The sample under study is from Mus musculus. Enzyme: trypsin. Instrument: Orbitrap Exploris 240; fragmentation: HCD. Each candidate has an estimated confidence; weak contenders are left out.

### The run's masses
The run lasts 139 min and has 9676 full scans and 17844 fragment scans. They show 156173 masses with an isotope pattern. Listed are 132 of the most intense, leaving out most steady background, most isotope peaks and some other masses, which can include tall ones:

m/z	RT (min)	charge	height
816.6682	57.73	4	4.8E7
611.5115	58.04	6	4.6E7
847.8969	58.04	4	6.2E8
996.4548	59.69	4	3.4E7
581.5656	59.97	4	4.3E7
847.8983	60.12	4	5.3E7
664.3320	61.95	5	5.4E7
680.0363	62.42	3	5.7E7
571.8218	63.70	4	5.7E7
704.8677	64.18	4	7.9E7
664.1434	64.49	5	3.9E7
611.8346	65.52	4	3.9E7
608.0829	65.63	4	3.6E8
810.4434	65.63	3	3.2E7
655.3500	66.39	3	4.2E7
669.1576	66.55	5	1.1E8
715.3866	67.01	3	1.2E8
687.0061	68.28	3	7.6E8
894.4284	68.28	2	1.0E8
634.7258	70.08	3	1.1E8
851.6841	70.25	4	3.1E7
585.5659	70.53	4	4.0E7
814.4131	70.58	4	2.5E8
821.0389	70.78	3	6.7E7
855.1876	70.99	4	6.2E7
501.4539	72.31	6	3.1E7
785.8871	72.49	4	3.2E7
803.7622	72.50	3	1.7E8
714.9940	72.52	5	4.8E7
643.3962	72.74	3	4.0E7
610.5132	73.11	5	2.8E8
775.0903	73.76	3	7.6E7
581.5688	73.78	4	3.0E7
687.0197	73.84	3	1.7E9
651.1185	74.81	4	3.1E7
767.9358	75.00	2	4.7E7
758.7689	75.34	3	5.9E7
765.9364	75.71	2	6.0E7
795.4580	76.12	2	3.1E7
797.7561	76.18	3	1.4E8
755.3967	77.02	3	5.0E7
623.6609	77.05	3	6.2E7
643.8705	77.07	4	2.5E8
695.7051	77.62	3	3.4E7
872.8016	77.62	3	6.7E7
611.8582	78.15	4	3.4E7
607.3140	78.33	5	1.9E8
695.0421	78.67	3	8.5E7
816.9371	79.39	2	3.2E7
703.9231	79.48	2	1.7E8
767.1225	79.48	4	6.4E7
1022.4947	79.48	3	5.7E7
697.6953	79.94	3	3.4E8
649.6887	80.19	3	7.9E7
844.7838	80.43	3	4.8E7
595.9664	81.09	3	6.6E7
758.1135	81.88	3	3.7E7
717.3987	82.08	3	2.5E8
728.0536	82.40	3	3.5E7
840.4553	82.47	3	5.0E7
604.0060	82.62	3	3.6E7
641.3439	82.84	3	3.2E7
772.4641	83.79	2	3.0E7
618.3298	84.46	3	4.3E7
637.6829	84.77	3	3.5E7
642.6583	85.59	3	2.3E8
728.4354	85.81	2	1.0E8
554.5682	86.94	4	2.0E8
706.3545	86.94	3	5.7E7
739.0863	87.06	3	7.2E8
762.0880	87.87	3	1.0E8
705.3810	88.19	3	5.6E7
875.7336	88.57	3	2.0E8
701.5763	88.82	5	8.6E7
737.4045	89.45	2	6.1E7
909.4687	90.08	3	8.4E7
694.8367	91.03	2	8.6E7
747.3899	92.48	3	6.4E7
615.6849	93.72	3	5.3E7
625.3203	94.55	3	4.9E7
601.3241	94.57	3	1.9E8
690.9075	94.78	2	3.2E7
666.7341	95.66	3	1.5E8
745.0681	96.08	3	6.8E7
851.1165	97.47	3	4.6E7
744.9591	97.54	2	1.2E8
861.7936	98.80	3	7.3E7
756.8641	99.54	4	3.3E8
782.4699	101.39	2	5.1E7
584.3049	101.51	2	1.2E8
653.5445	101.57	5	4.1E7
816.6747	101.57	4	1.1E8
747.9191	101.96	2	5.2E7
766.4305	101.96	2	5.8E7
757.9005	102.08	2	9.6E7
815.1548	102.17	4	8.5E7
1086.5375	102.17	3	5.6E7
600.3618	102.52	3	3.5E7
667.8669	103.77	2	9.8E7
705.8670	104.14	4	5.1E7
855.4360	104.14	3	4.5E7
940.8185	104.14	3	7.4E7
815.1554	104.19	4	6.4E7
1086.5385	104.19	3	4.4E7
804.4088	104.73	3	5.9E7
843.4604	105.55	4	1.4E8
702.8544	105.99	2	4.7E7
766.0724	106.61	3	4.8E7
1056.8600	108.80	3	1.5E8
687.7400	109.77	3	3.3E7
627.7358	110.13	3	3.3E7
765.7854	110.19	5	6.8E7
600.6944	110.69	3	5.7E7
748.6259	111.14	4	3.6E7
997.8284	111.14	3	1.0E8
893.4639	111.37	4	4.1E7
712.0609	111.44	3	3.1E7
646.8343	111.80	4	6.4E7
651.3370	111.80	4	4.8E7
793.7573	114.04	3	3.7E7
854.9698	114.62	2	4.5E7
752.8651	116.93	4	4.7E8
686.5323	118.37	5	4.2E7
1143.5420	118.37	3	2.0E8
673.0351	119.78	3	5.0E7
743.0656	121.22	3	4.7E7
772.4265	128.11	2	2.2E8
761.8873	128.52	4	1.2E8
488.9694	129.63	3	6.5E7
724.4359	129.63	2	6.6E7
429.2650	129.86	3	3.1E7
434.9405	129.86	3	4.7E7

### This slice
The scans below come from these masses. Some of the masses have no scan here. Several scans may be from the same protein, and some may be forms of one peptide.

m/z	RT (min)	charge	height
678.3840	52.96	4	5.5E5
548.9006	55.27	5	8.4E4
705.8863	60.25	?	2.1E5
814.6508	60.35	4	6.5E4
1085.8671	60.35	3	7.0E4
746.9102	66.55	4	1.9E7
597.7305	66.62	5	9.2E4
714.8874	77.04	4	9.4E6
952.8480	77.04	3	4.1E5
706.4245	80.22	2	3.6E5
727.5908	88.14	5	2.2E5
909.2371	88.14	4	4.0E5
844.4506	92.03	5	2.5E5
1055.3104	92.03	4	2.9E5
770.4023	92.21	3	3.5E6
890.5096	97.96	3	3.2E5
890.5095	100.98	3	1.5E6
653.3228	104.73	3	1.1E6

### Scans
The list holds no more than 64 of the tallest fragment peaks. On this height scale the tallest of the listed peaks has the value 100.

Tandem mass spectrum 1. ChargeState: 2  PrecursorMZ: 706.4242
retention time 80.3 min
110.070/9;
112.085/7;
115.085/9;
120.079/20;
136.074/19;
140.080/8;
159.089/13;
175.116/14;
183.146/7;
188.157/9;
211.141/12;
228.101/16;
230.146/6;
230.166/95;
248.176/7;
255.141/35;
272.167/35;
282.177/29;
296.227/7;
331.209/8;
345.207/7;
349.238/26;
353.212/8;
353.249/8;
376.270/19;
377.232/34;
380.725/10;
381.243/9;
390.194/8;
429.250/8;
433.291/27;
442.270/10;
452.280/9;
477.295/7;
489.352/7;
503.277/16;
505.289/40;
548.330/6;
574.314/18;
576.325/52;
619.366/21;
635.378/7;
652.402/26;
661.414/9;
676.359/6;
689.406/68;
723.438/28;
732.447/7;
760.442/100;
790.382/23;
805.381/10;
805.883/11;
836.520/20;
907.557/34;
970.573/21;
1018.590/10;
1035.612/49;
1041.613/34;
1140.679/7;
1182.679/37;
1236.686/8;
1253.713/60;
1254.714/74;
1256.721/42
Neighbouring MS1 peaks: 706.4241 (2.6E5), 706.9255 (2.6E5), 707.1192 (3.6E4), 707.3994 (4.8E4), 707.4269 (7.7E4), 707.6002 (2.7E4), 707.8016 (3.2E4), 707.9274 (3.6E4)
ID: [+229.1629]-FQAIAPLAVPR 99%
Source protein: Membrane-associated phosphatidylinositol transfer protein 1 (Pitpnm1, O35954)
Peak identities:
ion	m/z
y1	175.116
y2	272.167
y4	442.270
y6	652.402
y7	723.438
y8	836.520
y9	907.557
y10	1035.612
b1	377.232
b2	505.289
b3	576.325
b4	689.406
b5	760.442
b7	970.573
b8	1041.613
b9	1140.679
y2-17	255.141
y6-17	635.378
y10-17	1018.590
a1	349.238
a2	477.295
a3	548.330
a4	661.414
a5	732.447
internal PL-28	183.146
internal PL	211.141
internal IAP	282.177
internal AIAP	353.212
internal PLAV	381.243
immonium R-17	112.085
immonium F	120.079
cleaved tag	230.166

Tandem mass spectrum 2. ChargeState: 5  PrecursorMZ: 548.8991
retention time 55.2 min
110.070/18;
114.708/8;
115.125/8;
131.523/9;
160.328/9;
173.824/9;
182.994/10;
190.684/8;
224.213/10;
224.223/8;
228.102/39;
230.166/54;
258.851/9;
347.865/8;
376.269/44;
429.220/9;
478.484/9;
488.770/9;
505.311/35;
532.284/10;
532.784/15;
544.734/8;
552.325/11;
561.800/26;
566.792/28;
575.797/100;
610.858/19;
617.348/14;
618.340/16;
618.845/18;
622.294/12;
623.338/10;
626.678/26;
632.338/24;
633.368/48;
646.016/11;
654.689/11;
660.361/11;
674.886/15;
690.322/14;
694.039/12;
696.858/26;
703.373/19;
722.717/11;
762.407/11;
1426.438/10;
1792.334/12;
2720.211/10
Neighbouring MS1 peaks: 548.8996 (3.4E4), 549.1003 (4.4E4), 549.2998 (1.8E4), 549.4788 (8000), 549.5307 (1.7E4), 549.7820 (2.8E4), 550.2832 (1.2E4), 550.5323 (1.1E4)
ID: [+229.1629]-SSW[+31.9898]RVVSSIEQK[+229.1629]TEGAEK[+229.1629] 85%
Source protein: 14-3-3 protein zeta/delta (Ywhaz, P63101)
Peak identities:
ion	m/z
y1	376.269
y2	505.311
y4	633.368
y5	762.407
y7^2	610.858
y8^2	674.886
b3	622.294
b6^2	488.770
b7^2	532.284
b8^2	575.797
b9^2	632.338
b10^2	696.858
b12^3	626.678
b13^3	660.361
b14^3	703.373
b8-18^2	566.792
b9-18^2	623.338
cleaved tag	230.166

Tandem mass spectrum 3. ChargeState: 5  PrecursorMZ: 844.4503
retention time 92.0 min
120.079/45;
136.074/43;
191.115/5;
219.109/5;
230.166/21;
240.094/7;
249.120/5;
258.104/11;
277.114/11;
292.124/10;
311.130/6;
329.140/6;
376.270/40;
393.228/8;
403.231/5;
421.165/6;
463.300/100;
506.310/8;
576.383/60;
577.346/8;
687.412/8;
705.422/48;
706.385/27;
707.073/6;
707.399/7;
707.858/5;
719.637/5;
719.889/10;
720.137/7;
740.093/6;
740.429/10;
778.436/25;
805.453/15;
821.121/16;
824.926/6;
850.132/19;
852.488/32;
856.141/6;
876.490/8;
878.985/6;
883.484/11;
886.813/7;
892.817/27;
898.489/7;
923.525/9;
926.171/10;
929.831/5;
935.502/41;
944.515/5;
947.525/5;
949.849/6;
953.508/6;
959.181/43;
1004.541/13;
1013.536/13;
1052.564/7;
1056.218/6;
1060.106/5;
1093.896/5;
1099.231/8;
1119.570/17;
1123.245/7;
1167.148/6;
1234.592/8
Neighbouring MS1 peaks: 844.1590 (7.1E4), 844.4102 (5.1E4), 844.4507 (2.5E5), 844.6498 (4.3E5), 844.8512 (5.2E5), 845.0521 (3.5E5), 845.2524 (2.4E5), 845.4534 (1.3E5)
ID: [+229.1629]-YLAEVAAGDDK[+229.1629]K[+229.1629]GIVDQSQQAYQEAFEISK[+229.1629] 99%
Source protein: 14-3-3 protein zeta/delta (Ywhaz, P63101)
Peak identities:
ion	m/z
y1	376.270
y2	463.300
y3	576.383
y4	705.422
y5	852.488
y6	923.525
y7	1052.564
y10^2	707.858
b1	393.228
b2	506.310
b3	577.346
b4	706.385
b5	805.453
b6	876.490
b7	947.525
b8	1004.541
b9	1119.570
b10	1234.592
b14^2	1060.106
b14^3	707.073
b15^3	740.093
b16^2	1167.148
b16^3	778.436
b17^3	821.121
b18^3	850.132
b19^3	892.817
b20^3	935.502
b21^3	959.181
b22^3	1013.536
b23^3	1056.218
b24^3	1099.231
y4-18	687.412
internal AF-28	191.115
internal AF	219.109
internal QE-18	240.094
internal FE-28	249.120
internal QE	258.104
internal FE	277.114
internal YQ	292.124
internal QEA-18	311.130
internal QEA	329.140
internal YQE	421.165
immonium F	120.079
immonium Y	136.074
cleaved tag	230.166
b15^3 iso1	740.429

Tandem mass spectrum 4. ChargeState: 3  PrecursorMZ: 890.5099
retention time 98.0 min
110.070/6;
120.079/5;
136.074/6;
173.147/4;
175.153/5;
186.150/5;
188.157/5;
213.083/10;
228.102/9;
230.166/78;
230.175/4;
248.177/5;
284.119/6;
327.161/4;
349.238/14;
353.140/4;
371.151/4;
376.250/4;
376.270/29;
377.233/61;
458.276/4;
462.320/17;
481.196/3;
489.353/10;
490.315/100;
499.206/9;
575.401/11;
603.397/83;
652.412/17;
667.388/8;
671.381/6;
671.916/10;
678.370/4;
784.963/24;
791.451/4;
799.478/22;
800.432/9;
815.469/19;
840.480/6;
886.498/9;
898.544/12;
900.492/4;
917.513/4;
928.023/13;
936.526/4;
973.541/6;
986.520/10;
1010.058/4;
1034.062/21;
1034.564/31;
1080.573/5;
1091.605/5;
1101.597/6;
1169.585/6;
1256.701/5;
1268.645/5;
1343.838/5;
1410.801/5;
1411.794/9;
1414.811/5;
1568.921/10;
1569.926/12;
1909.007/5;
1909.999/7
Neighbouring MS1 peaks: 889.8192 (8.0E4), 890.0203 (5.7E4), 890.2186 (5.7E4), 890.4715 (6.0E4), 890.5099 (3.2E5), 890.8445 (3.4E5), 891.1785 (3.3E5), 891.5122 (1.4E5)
ID: [+229.1629]-FLIPN[+0.9840]ASQPESK[+229.1629]VFYLK[+229.1629] 99%
Source protein: 14-3-3 protein zeta/delta (Ywhaz, P63101)
Peak identities:
ion	m/z
y1	376.270
y2	489.353
y3	652.412
y4	799.478
y5	898.544
y7^2	671.916
y9	1568.921
y9^2	784.963
y12^2	928.023
y14^2	1034.062
b1	377.233
b2	490.315
b3	603.397
b5	815.469
b7	973.541
b8	1101.597
y10-17^2	840.480
a1	349.238
a2	462.320
a3	575.401
internal PN[+0.9840]	213.083
internal PN[+0.9840]A	284.119
internal PN[+0.9840]AS	371.151
internal PN[+0.9840]ASQ	499.206
internal PESK[+229.1629]	671.381
internal PESK[+229.1629]VF	917.513
immonium F	120.079
immonium Y	136.074
cleaved tag	230.166
y14^2 iso1	1034.564
y9 iso1	1569.926

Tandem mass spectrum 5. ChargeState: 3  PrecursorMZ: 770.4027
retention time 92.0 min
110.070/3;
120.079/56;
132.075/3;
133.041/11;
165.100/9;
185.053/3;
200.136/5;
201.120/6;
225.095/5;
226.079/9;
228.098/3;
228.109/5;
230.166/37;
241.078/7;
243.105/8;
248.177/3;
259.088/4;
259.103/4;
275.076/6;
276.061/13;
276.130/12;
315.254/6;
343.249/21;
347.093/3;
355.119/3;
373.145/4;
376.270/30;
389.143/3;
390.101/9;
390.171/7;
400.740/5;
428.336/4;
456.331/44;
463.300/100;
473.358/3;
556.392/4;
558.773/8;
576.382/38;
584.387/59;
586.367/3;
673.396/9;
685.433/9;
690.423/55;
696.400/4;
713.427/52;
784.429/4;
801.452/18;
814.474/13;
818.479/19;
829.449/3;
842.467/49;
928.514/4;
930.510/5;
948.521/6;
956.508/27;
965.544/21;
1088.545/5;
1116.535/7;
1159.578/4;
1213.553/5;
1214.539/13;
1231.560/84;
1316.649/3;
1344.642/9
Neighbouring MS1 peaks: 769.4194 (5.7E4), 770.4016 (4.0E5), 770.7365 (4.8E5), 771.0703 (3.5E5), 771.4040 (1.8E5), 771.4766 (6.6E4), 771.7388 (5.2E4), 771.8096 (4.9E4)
ID: [+229.1629]-LLQEENC[+57.0215]DIFQNLSK[+229.1629] 99%
Source protein: 3',5'-cyclic-AMP phosphodiesterase 4A (Pde4a, O89084)
Peak identities:
ion	m/z
y1	376.270
y2	463.300
y3	576.382
y4	690.423
y5	818.479
y6	965.544
b1	343.249
b2	456.331
b3	584.387
b4	713.427
b5	842.467
b6	956.508
b7	1116.535
b8	1231.560
b9	1344.642
y4-17	673.396
y5-17	801.452
y5-18^2	400.740
y6-17	948.521
b4-17	696.400
b8-18	1213.553
b8-17	1214.539
a1	315.254
a2	428.336
a3	556.392
a4	685.433
a5	814.474
a6	928.514
a7	1088.545
a9	1316.649
internal LS	201.120
internal EE-18	241.078
internal QN	243.105
internal EE	259.088
internal NC[+57.0215]	275.076
internal C[+57.0215]D	276.061
internal FQ	276.130
internal C[+57.0215]DI	389.143
internal NC[+57.0215]D	390.101
internal FQN	390.171
immonium F	120.079
immonium C(cam)	133.041
cleaved tag	230.166

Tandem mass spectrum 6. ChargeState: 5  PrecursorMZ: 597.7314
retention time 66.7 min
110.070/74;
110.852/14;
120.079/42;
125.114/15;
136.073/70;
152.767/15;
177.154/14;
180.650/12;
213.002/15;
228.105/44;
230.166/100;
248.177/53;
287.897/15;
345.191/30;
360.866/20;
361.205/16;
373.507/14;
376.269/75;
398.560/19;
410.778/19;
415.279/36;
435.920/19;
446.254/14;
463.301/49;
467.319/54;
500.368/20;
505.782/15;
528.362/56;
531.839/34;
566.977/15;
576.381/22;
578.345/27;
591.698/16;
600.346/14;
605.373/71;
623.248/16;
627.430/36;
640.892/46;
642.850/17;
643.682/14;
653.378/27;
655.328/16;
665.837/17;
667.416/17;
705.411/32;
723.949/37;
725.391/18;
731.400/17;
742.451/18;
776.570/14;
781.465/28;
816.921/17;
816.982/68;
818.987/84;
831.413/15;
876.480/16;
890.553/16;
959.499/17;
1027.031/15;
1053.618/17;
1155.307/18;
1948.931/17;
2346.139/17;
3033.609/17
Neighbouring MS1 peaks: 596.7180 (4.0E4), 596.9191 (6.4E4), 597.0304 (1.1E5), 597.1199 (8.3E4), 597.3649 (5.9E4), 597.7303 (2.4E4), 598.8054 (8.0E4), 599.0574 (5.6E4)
ID: K[+229.1629]GIVDQSQQAYQEAFEISK[+229.1629]K[+229.1629] 98%
Source protein: 14-3-3 protein zeta/delta (Ywhaz, P63101)
Peak identities:
ion	m/z
y1	376.269
y3^2	410.778
y4^2	467.319
y5^2	531.839
y6^2	605.373
y7^2	640.892
y8^2	705.411
b2	415.279
b3	528.362
b4	627.430
b5	742.451
b10^2	642.850
a3	500.368
immonium F	120.079
immonium Y	136.073
cleaved tag	230.166

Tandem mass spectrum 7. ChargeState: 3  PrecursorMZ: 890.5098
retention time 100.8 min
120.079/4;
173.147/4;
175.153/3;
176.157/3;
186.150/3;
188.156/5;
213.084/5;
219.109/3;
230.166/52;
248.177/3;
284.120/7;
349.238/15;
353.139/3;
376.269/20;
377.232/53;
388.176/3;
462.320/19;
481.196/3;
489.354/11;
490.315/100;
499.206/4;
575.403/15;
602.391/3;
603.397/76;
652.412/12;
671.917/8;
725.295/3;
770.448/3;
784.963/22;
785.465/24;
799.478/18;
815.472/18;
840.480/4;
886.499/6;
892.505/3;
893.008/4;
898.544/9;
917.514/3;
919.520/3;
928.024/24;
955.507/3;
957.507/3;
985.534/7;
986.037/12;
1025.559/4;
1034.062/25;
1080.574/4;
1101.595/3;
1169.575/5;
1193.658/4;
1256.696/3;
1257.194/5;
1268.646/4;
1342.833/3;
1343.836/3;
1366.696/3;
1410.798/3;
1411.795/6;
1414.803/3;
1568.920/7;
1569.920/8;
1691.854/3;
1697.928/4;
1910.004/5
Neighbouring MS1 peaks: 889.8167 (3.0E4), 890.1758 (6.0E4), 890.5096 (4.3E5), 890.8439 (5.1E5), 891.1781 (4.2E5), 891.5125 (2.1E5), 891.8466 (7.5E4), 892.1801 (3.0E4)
The same precursor as scan 4, but 3 min later. Recurring here: scan 4's y3, y4, y5, y7^2, y9, y9^2, y12^2 and y14^2.
ID: [+229.1629]-FLIPN[+0.9840]ASQPESK[+229.1629]VFYLK[+229.1629] 99%
Source protein: 14-3-3 protein zeta/delta (Ywhaz, P63101)
Peak identities:
ion	m/z
y1	376.269
y2	489.354
y3	652.412
y4	799.478
y5	898.544
y7	1342.833
y7^2	671.917
y9	1568.920
y9^2	784.963
y11^2	892.505
y12^2	928.024
y13^2	985.534
y14^2	1034.062
b1	377.232
b2	490.315
b3	603.397
b5	815.472
b8	1101.595
y10-17^2	840.480
y12-17^2	919.520
y14-17^2	1025.559
a1	349.238
a2	462.320
a3	575.403
internal PN[+0.9840]	213.084
internal PN[+0.9840]A	284.120
internal PN[+0.9840]ASQ	499.206
internal PESK[+229.1629]V	770.448
internal PESK[+229.1629]VF	917.514
immonium F	120.079
cleaved tag	230.166
y9^2 iso1	785.465
y11^2 iso1	893.008
y13^2 iso1	986.037
y7 iso1	1343.836
y9 iso1	1569.920

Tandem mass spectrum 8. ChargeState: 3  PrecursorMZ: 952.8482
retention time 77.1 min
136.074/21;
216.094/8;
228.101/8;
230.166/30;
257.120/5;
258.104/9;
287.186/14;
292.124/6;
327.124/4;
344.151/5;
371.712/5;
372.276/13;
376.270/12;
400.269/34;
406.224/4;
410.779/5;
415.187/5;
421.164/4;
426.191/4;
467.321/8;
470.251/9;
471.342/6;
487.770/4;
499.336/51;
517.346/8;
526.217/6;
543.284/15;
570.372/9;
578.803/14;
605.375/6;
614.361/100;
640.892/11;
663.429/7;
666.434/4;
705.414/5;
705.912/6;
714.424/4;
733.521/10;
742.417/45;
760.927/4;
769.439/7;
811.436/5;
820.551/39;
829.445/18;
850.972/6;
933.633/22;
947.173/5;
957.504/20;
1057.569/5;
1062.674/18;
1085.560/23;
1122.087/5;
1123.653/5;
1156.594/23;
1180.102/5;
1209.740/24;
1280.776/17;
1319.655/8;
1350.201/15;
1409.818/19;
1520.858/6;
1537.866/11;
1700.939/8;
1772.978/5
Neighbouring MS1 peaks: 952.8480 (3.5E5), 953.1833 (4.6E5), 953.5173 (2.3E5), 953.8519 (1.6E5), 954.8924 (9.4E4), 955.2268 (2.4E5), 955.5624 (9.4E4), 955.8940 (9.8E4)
Compared with scan 6, the neutral mass is about 128.10 Da lighter. Recurring here: that scan's y1, y3^2, y4^2, y6^2, y7^2 and y8^2. Shifted by that mass: scan 6's b2 to 287.186 (b1 here), b3 to 400.269 (b2 here), b4 to 499.336 (b3 here), b5 to 614.361 (b4 here).
ID: [+229.1629]-GIVDQSQQAYQEAFEISK[+229.1629]K[+229.1629] 99%
Source protein: 14-3-3 protein zeta/delta (Ywhaz, P63101)
Peak identities:
ion	m/z
y1	376.270
y2	733.521
y3	820.551
y3^2	410.779
y4	933.633
y4^2	467.321
y5	1062.674
y6	1209.740
y6^2	605.375
y7	1280.776
y7^2	640.892
y8	1409.818
y8^2	705.414
y9	1537.866
y9^2	769.439
y10	1700.939
y10^2	850.972
y15^2	1122.087
b1	287.186
b2	400.269
b3	499.336
b4	614.361
b5	742.417
b6	829.445
b7	957.504
b8	1085.560
b9	1156.594
b10	1319.655
y9-17	1520.858
y9-17^2	760.927
b6-18	811.436
a2	372.276
a3	471.342
a5	714.424
a8	1057.569
parent-17^3	947.173
internal QS	216.094
internal QQ	257.120
internal QE	258.104
internal YQ	292.124
internal QSQ	344.151
internal SQQA	415.187
internal YQE	421.164
immonium Y	136.074
cleaved tag	230.166
y8^2 iso1	705.912

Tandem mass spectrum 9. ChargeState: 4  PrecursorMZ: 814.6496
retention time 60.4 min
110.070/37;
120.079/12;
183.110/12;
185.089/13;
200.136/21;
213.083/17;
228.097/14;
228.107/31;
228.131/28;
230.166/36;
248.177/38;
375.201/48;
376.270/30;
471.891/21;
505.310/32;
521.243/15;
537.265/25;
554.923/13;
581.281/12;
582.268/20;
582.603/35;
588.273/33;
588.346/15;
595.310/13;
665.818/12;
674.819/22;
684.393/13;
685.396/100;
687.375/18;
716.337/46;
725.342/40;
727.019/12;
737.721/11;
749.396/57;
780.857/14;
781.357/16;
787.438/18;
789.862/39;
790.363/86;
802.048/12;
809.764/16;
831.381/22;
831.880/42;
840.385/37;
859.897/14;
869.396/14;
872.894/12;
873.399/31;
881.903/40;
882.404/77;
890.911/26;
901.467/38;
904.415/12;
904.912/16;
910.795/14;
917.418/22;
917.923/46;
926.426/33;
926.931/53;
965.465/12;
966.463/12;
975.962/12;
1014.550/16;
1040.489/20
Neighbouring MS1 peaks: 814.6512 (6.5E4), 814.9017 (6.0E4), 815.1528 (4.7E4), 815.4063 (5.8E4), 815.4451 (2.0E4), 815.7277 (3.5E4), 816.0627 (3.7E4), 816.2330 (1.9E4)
ID: [+229.1629]-ERLENSDSSTTETTAVQVLSEPM[+15.9949]EK[+229.1629] 99%
Source protein: A-kinase anchor protein 13 (Akap13, E9Q394)
Peak identities:
ion	m/z
y1	376.270
y2	505.310
y4	749.396
y4^2	375.201
y6	965.465
y24^3	966.463
b7^2	537.265
b10^2	674.819
b11^2	725.342
b12^2	789.862
b13^2	840.385
b14^2	890.911
b15^2	926.426
b16^2	975.962
y3-64	588.346
y4-64	685.396
y6-64	901.467
y7-64	1014.550
b10-18^2	665.818
b11-18^2	716.337
b12-18^2	780.857
b12-17^2	781.357
b13-18^2	831.381
b13-17^2	831.880
b14-18^2	881.903
b15-18^2	917.418
internal VQ-28	200.136
internal VQ	228.131
cleaved tag	230.166
b14-18^2 iso1	882.404
b15-18^2 iso1	917.923
b15^2 iso1	926.931

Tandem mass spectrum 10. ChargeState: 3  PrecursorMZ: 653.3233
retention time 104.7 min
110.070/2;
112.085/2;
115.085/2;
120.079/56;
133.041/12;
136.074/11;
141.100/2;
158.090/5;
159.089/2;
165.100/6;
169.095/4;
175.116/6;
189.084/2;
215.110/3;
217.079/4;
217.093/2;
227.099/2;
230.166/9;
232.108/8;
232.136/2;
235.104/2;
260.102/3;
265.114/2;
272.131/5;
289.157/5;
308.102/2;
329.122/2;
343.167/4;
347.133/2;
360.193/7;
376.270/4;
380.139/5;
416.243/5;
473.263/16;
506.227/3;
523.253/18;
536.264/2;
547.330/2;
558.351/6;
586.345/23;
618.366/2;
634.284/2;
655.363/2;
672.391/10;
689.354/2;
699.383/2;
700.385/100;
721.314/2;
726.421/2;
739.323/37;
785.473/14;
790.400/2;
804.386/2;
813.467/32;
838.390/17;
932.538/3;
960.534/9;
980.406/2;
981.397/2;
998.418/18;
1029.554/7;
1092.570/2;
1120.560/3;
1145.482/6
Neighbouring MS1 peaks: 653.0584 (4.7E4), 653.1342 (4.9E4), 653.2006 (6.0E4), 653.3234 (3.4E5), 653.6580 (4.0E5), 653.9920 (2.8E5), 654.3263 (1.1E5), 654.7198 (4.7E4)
ID: [+229.1629]-WGLNIFC[+57.0215]VSEYAGGR 99%
Source protein: 3',5'-cyclic-AMP phosphodiesterase 4A (Pde4a, O89084)
Peak identities:
ion	m/z
y1	175.116
y2	232.136
y3	289.157
y4	360.193
y5	523.253
y7	739.323
y8	838.390
y9	998.418
y10	1145.482
b1	416.243
b2	473.263
b3	586.345
b4	700.385
b5	813.467
b6	960.534
b7	1120.560
y1-17	158.090
y2-17	215.110
y3-17	272.131
y4-17	343.167
y5-17	506.227
y6-18	634.284
y7-18	721.314
y9-18	980.406
y9-17	981.397
a3	558.351
a4	672.391
a5	785.473
a6	932.538
a7	1092.570
internal SE-28	189.084
internal SE	217.079
internal C[+57.0215]V-28	232.108
internal YA	235.104
internal C[+57.0215]V	260.102
internal FC[+57.0215]	308.102
internal C[+57.0215]VS-18	329.122
internal C[+57.0215]VS	347.133
internal SEY	380.139
immonium R-17	112.085
immonium F	120.079
immonium C(cam)	133.041
immonium Y	136.074
immonium W	159.089
cleaved tag	230.166

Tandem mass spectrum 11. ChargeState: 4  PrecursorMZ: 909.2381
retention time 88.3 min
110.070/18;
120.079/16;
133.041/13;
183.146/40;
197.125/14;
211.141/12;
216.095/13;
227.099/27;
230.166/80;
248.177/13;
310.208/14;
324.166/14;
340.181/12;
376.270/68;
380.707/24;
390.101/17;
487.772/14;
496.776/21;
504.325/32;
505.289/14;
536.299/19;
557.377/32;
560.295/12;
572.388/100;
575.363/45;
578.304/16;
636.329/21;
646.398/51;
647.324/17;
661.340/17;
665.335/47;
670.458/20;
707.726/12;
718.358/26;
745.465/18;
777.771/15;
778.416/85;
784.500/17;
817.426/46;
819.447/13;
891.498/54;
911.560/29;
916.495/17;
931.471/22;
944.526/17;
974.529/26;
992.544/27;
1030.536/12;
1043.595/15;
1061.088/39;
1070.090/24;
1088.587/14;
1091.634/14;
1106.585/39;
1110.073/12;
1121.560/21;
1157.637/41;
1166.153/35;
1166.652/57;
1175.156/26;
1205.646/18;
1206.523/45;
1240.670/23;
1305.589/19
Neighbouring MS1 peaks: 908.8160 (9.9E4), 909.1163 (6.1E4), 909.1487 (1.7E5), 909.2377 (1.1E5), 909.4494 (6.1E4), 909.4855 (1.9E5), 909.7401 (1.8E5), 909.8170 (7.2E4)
ID: [+229.1629]-SNFSLLTNVPIPSNK[+229.1629]RS[+79.9663]PLGGPPSVC[+57.0215]K[+229.1629] 85%; or [+229.1629]-SNFSLLTNVPIPS[+79.9663]NK[+229.1629]RSPLGGPPSVC[+57.0215]K[+229.1629] 10%
The fragments leave the site open.
Source protein: 3',5'-cyclic-AMP phosphodiesterase 4A (Pde4a, O89084)
Peak identities for the leading candidate:
ion	m/z
y1	376.270
y2	536.299
y5	819.447
y6	916.495
y8	1030.536
y10	1240.670
y16^2	1110.073
b3	578.304
b4	665.335
b5	778.416
b6	891.498
b7	992.544
b8	1106.585
b9	1205.646
y16-98^2	1061.088
y18-98^2	1166.153
b3-18	560.295
b4-18	647.324
b7-18	974.529
internal VPI	310.208
immonium F	120.079
immonium C(cam)	133.041
cleaved tag	230.166
y18-98^2 iso1	1166.652

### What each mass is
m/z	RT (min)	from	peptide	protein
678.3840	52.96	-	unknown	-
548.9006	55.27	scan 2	[+229.1629]-SSW[+31.9898]RVVSSIEQK[+229.1629]TEGAEK[+229.1629]	Ywhaz
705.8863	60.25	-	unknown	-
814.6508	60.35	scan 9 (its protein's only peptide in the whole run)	[+229.1629]-ERLENSDSSTTETTAVQVLSEPM[+15.9949]EK[+229.1629]	Akap13 (rests on one peptide)
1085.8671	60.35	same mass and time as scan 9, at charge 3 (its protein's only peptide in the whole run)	[+229.1629]-ERLENSDSSTTETTAVQVLSEPM[+15.9949]EK[+229.1629]	Akap13 (rests on one peptide)
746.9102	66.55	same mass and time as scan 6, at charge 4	K[+229.1629]GIVDQSQQAYQEAFEISK[+229.1629]K[+229.1629]	Ywhaz
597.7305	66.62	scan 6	K[+229.1629]GIVDQSQQAYQEAFEISK[+229.1629]K[+229.1629]	Ywhaz
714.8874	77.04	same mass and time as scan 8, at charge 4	[+229.1629]-GIVDQSQQAYQEAFEISK[+229.1629]K[+229.1629]	Ywhaz
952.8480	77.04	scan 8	[+229.1629]-GIVDQSQQAYQEAFEISK[+229.1629]K[+229.1629]	Ywhaz
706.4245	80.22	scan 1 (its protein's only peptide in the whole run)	[+229.1629]-FQAIAPLAVPR	Pitpnm1 (rests on one peptide)
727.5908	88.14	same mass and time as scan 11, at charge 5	[+229.1629]-SNFSLLTNVPIPSNK[+229.1629]RS[+79.9663]PLGGPPSVC[+57.0215]K[+229.1629] (site uncertain)	Pde4a
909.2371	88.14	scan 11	[+229.1629]-SNFSLLTNVPIPSNK[+229.1629]RS[+79.9663]PLGGPPSVC[+57.0215]K[+229.1629] (site uncertain)	Pde4a
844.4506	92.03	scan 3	[+229.1629]-YLAEVAAGDDK[+229.1629]K[+229.1629]GIVDQSQQAYQEAFEISK[+229.1629]	Ywhaz
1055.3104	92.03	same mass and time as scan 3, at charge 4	[+229.1629]-YLAEVAAGDDK[+229.1629]K[+229.1629]GIVDQSQQAYQEAFEISK[+229.1629]	Ywhaz
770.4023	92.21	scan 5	[+229.1629]-LLQEENC[+57.0215]DIFQNLSK[+229.1629]	Pde4a
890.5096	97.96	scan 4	[+229.1629]-FLIPN[+0.9840]ASQPESK[+229.1629]VFYLK[+229.1629]	Ywhaz
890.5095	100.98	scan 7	[+229.1629]-FLIPN[+0.9840]ASQPESK[+229.1629]VFYLK[+229.1629]	Ywhaz
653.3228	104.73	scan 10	[+229.1629]-WGLNIFC[+57.0215]VSEYAGGR	Pde4a

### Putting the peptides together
- Scans 2, 3, 4, 6, 7 and 8: 5 peptides of 14-3-3 protein zeta/delta (Ywhaz, P63101). These scans cover residues 57-74, 104-120 and 128-158 of its 245 residues.
- Scans 5, 10 and 11: 3 peptides of 3',5'-cyclic-AMP phosphodiesterase 4A (Pde4a, O89084). These scans cover residues 188-214, 361-375 and 499-513 of its 844 residues.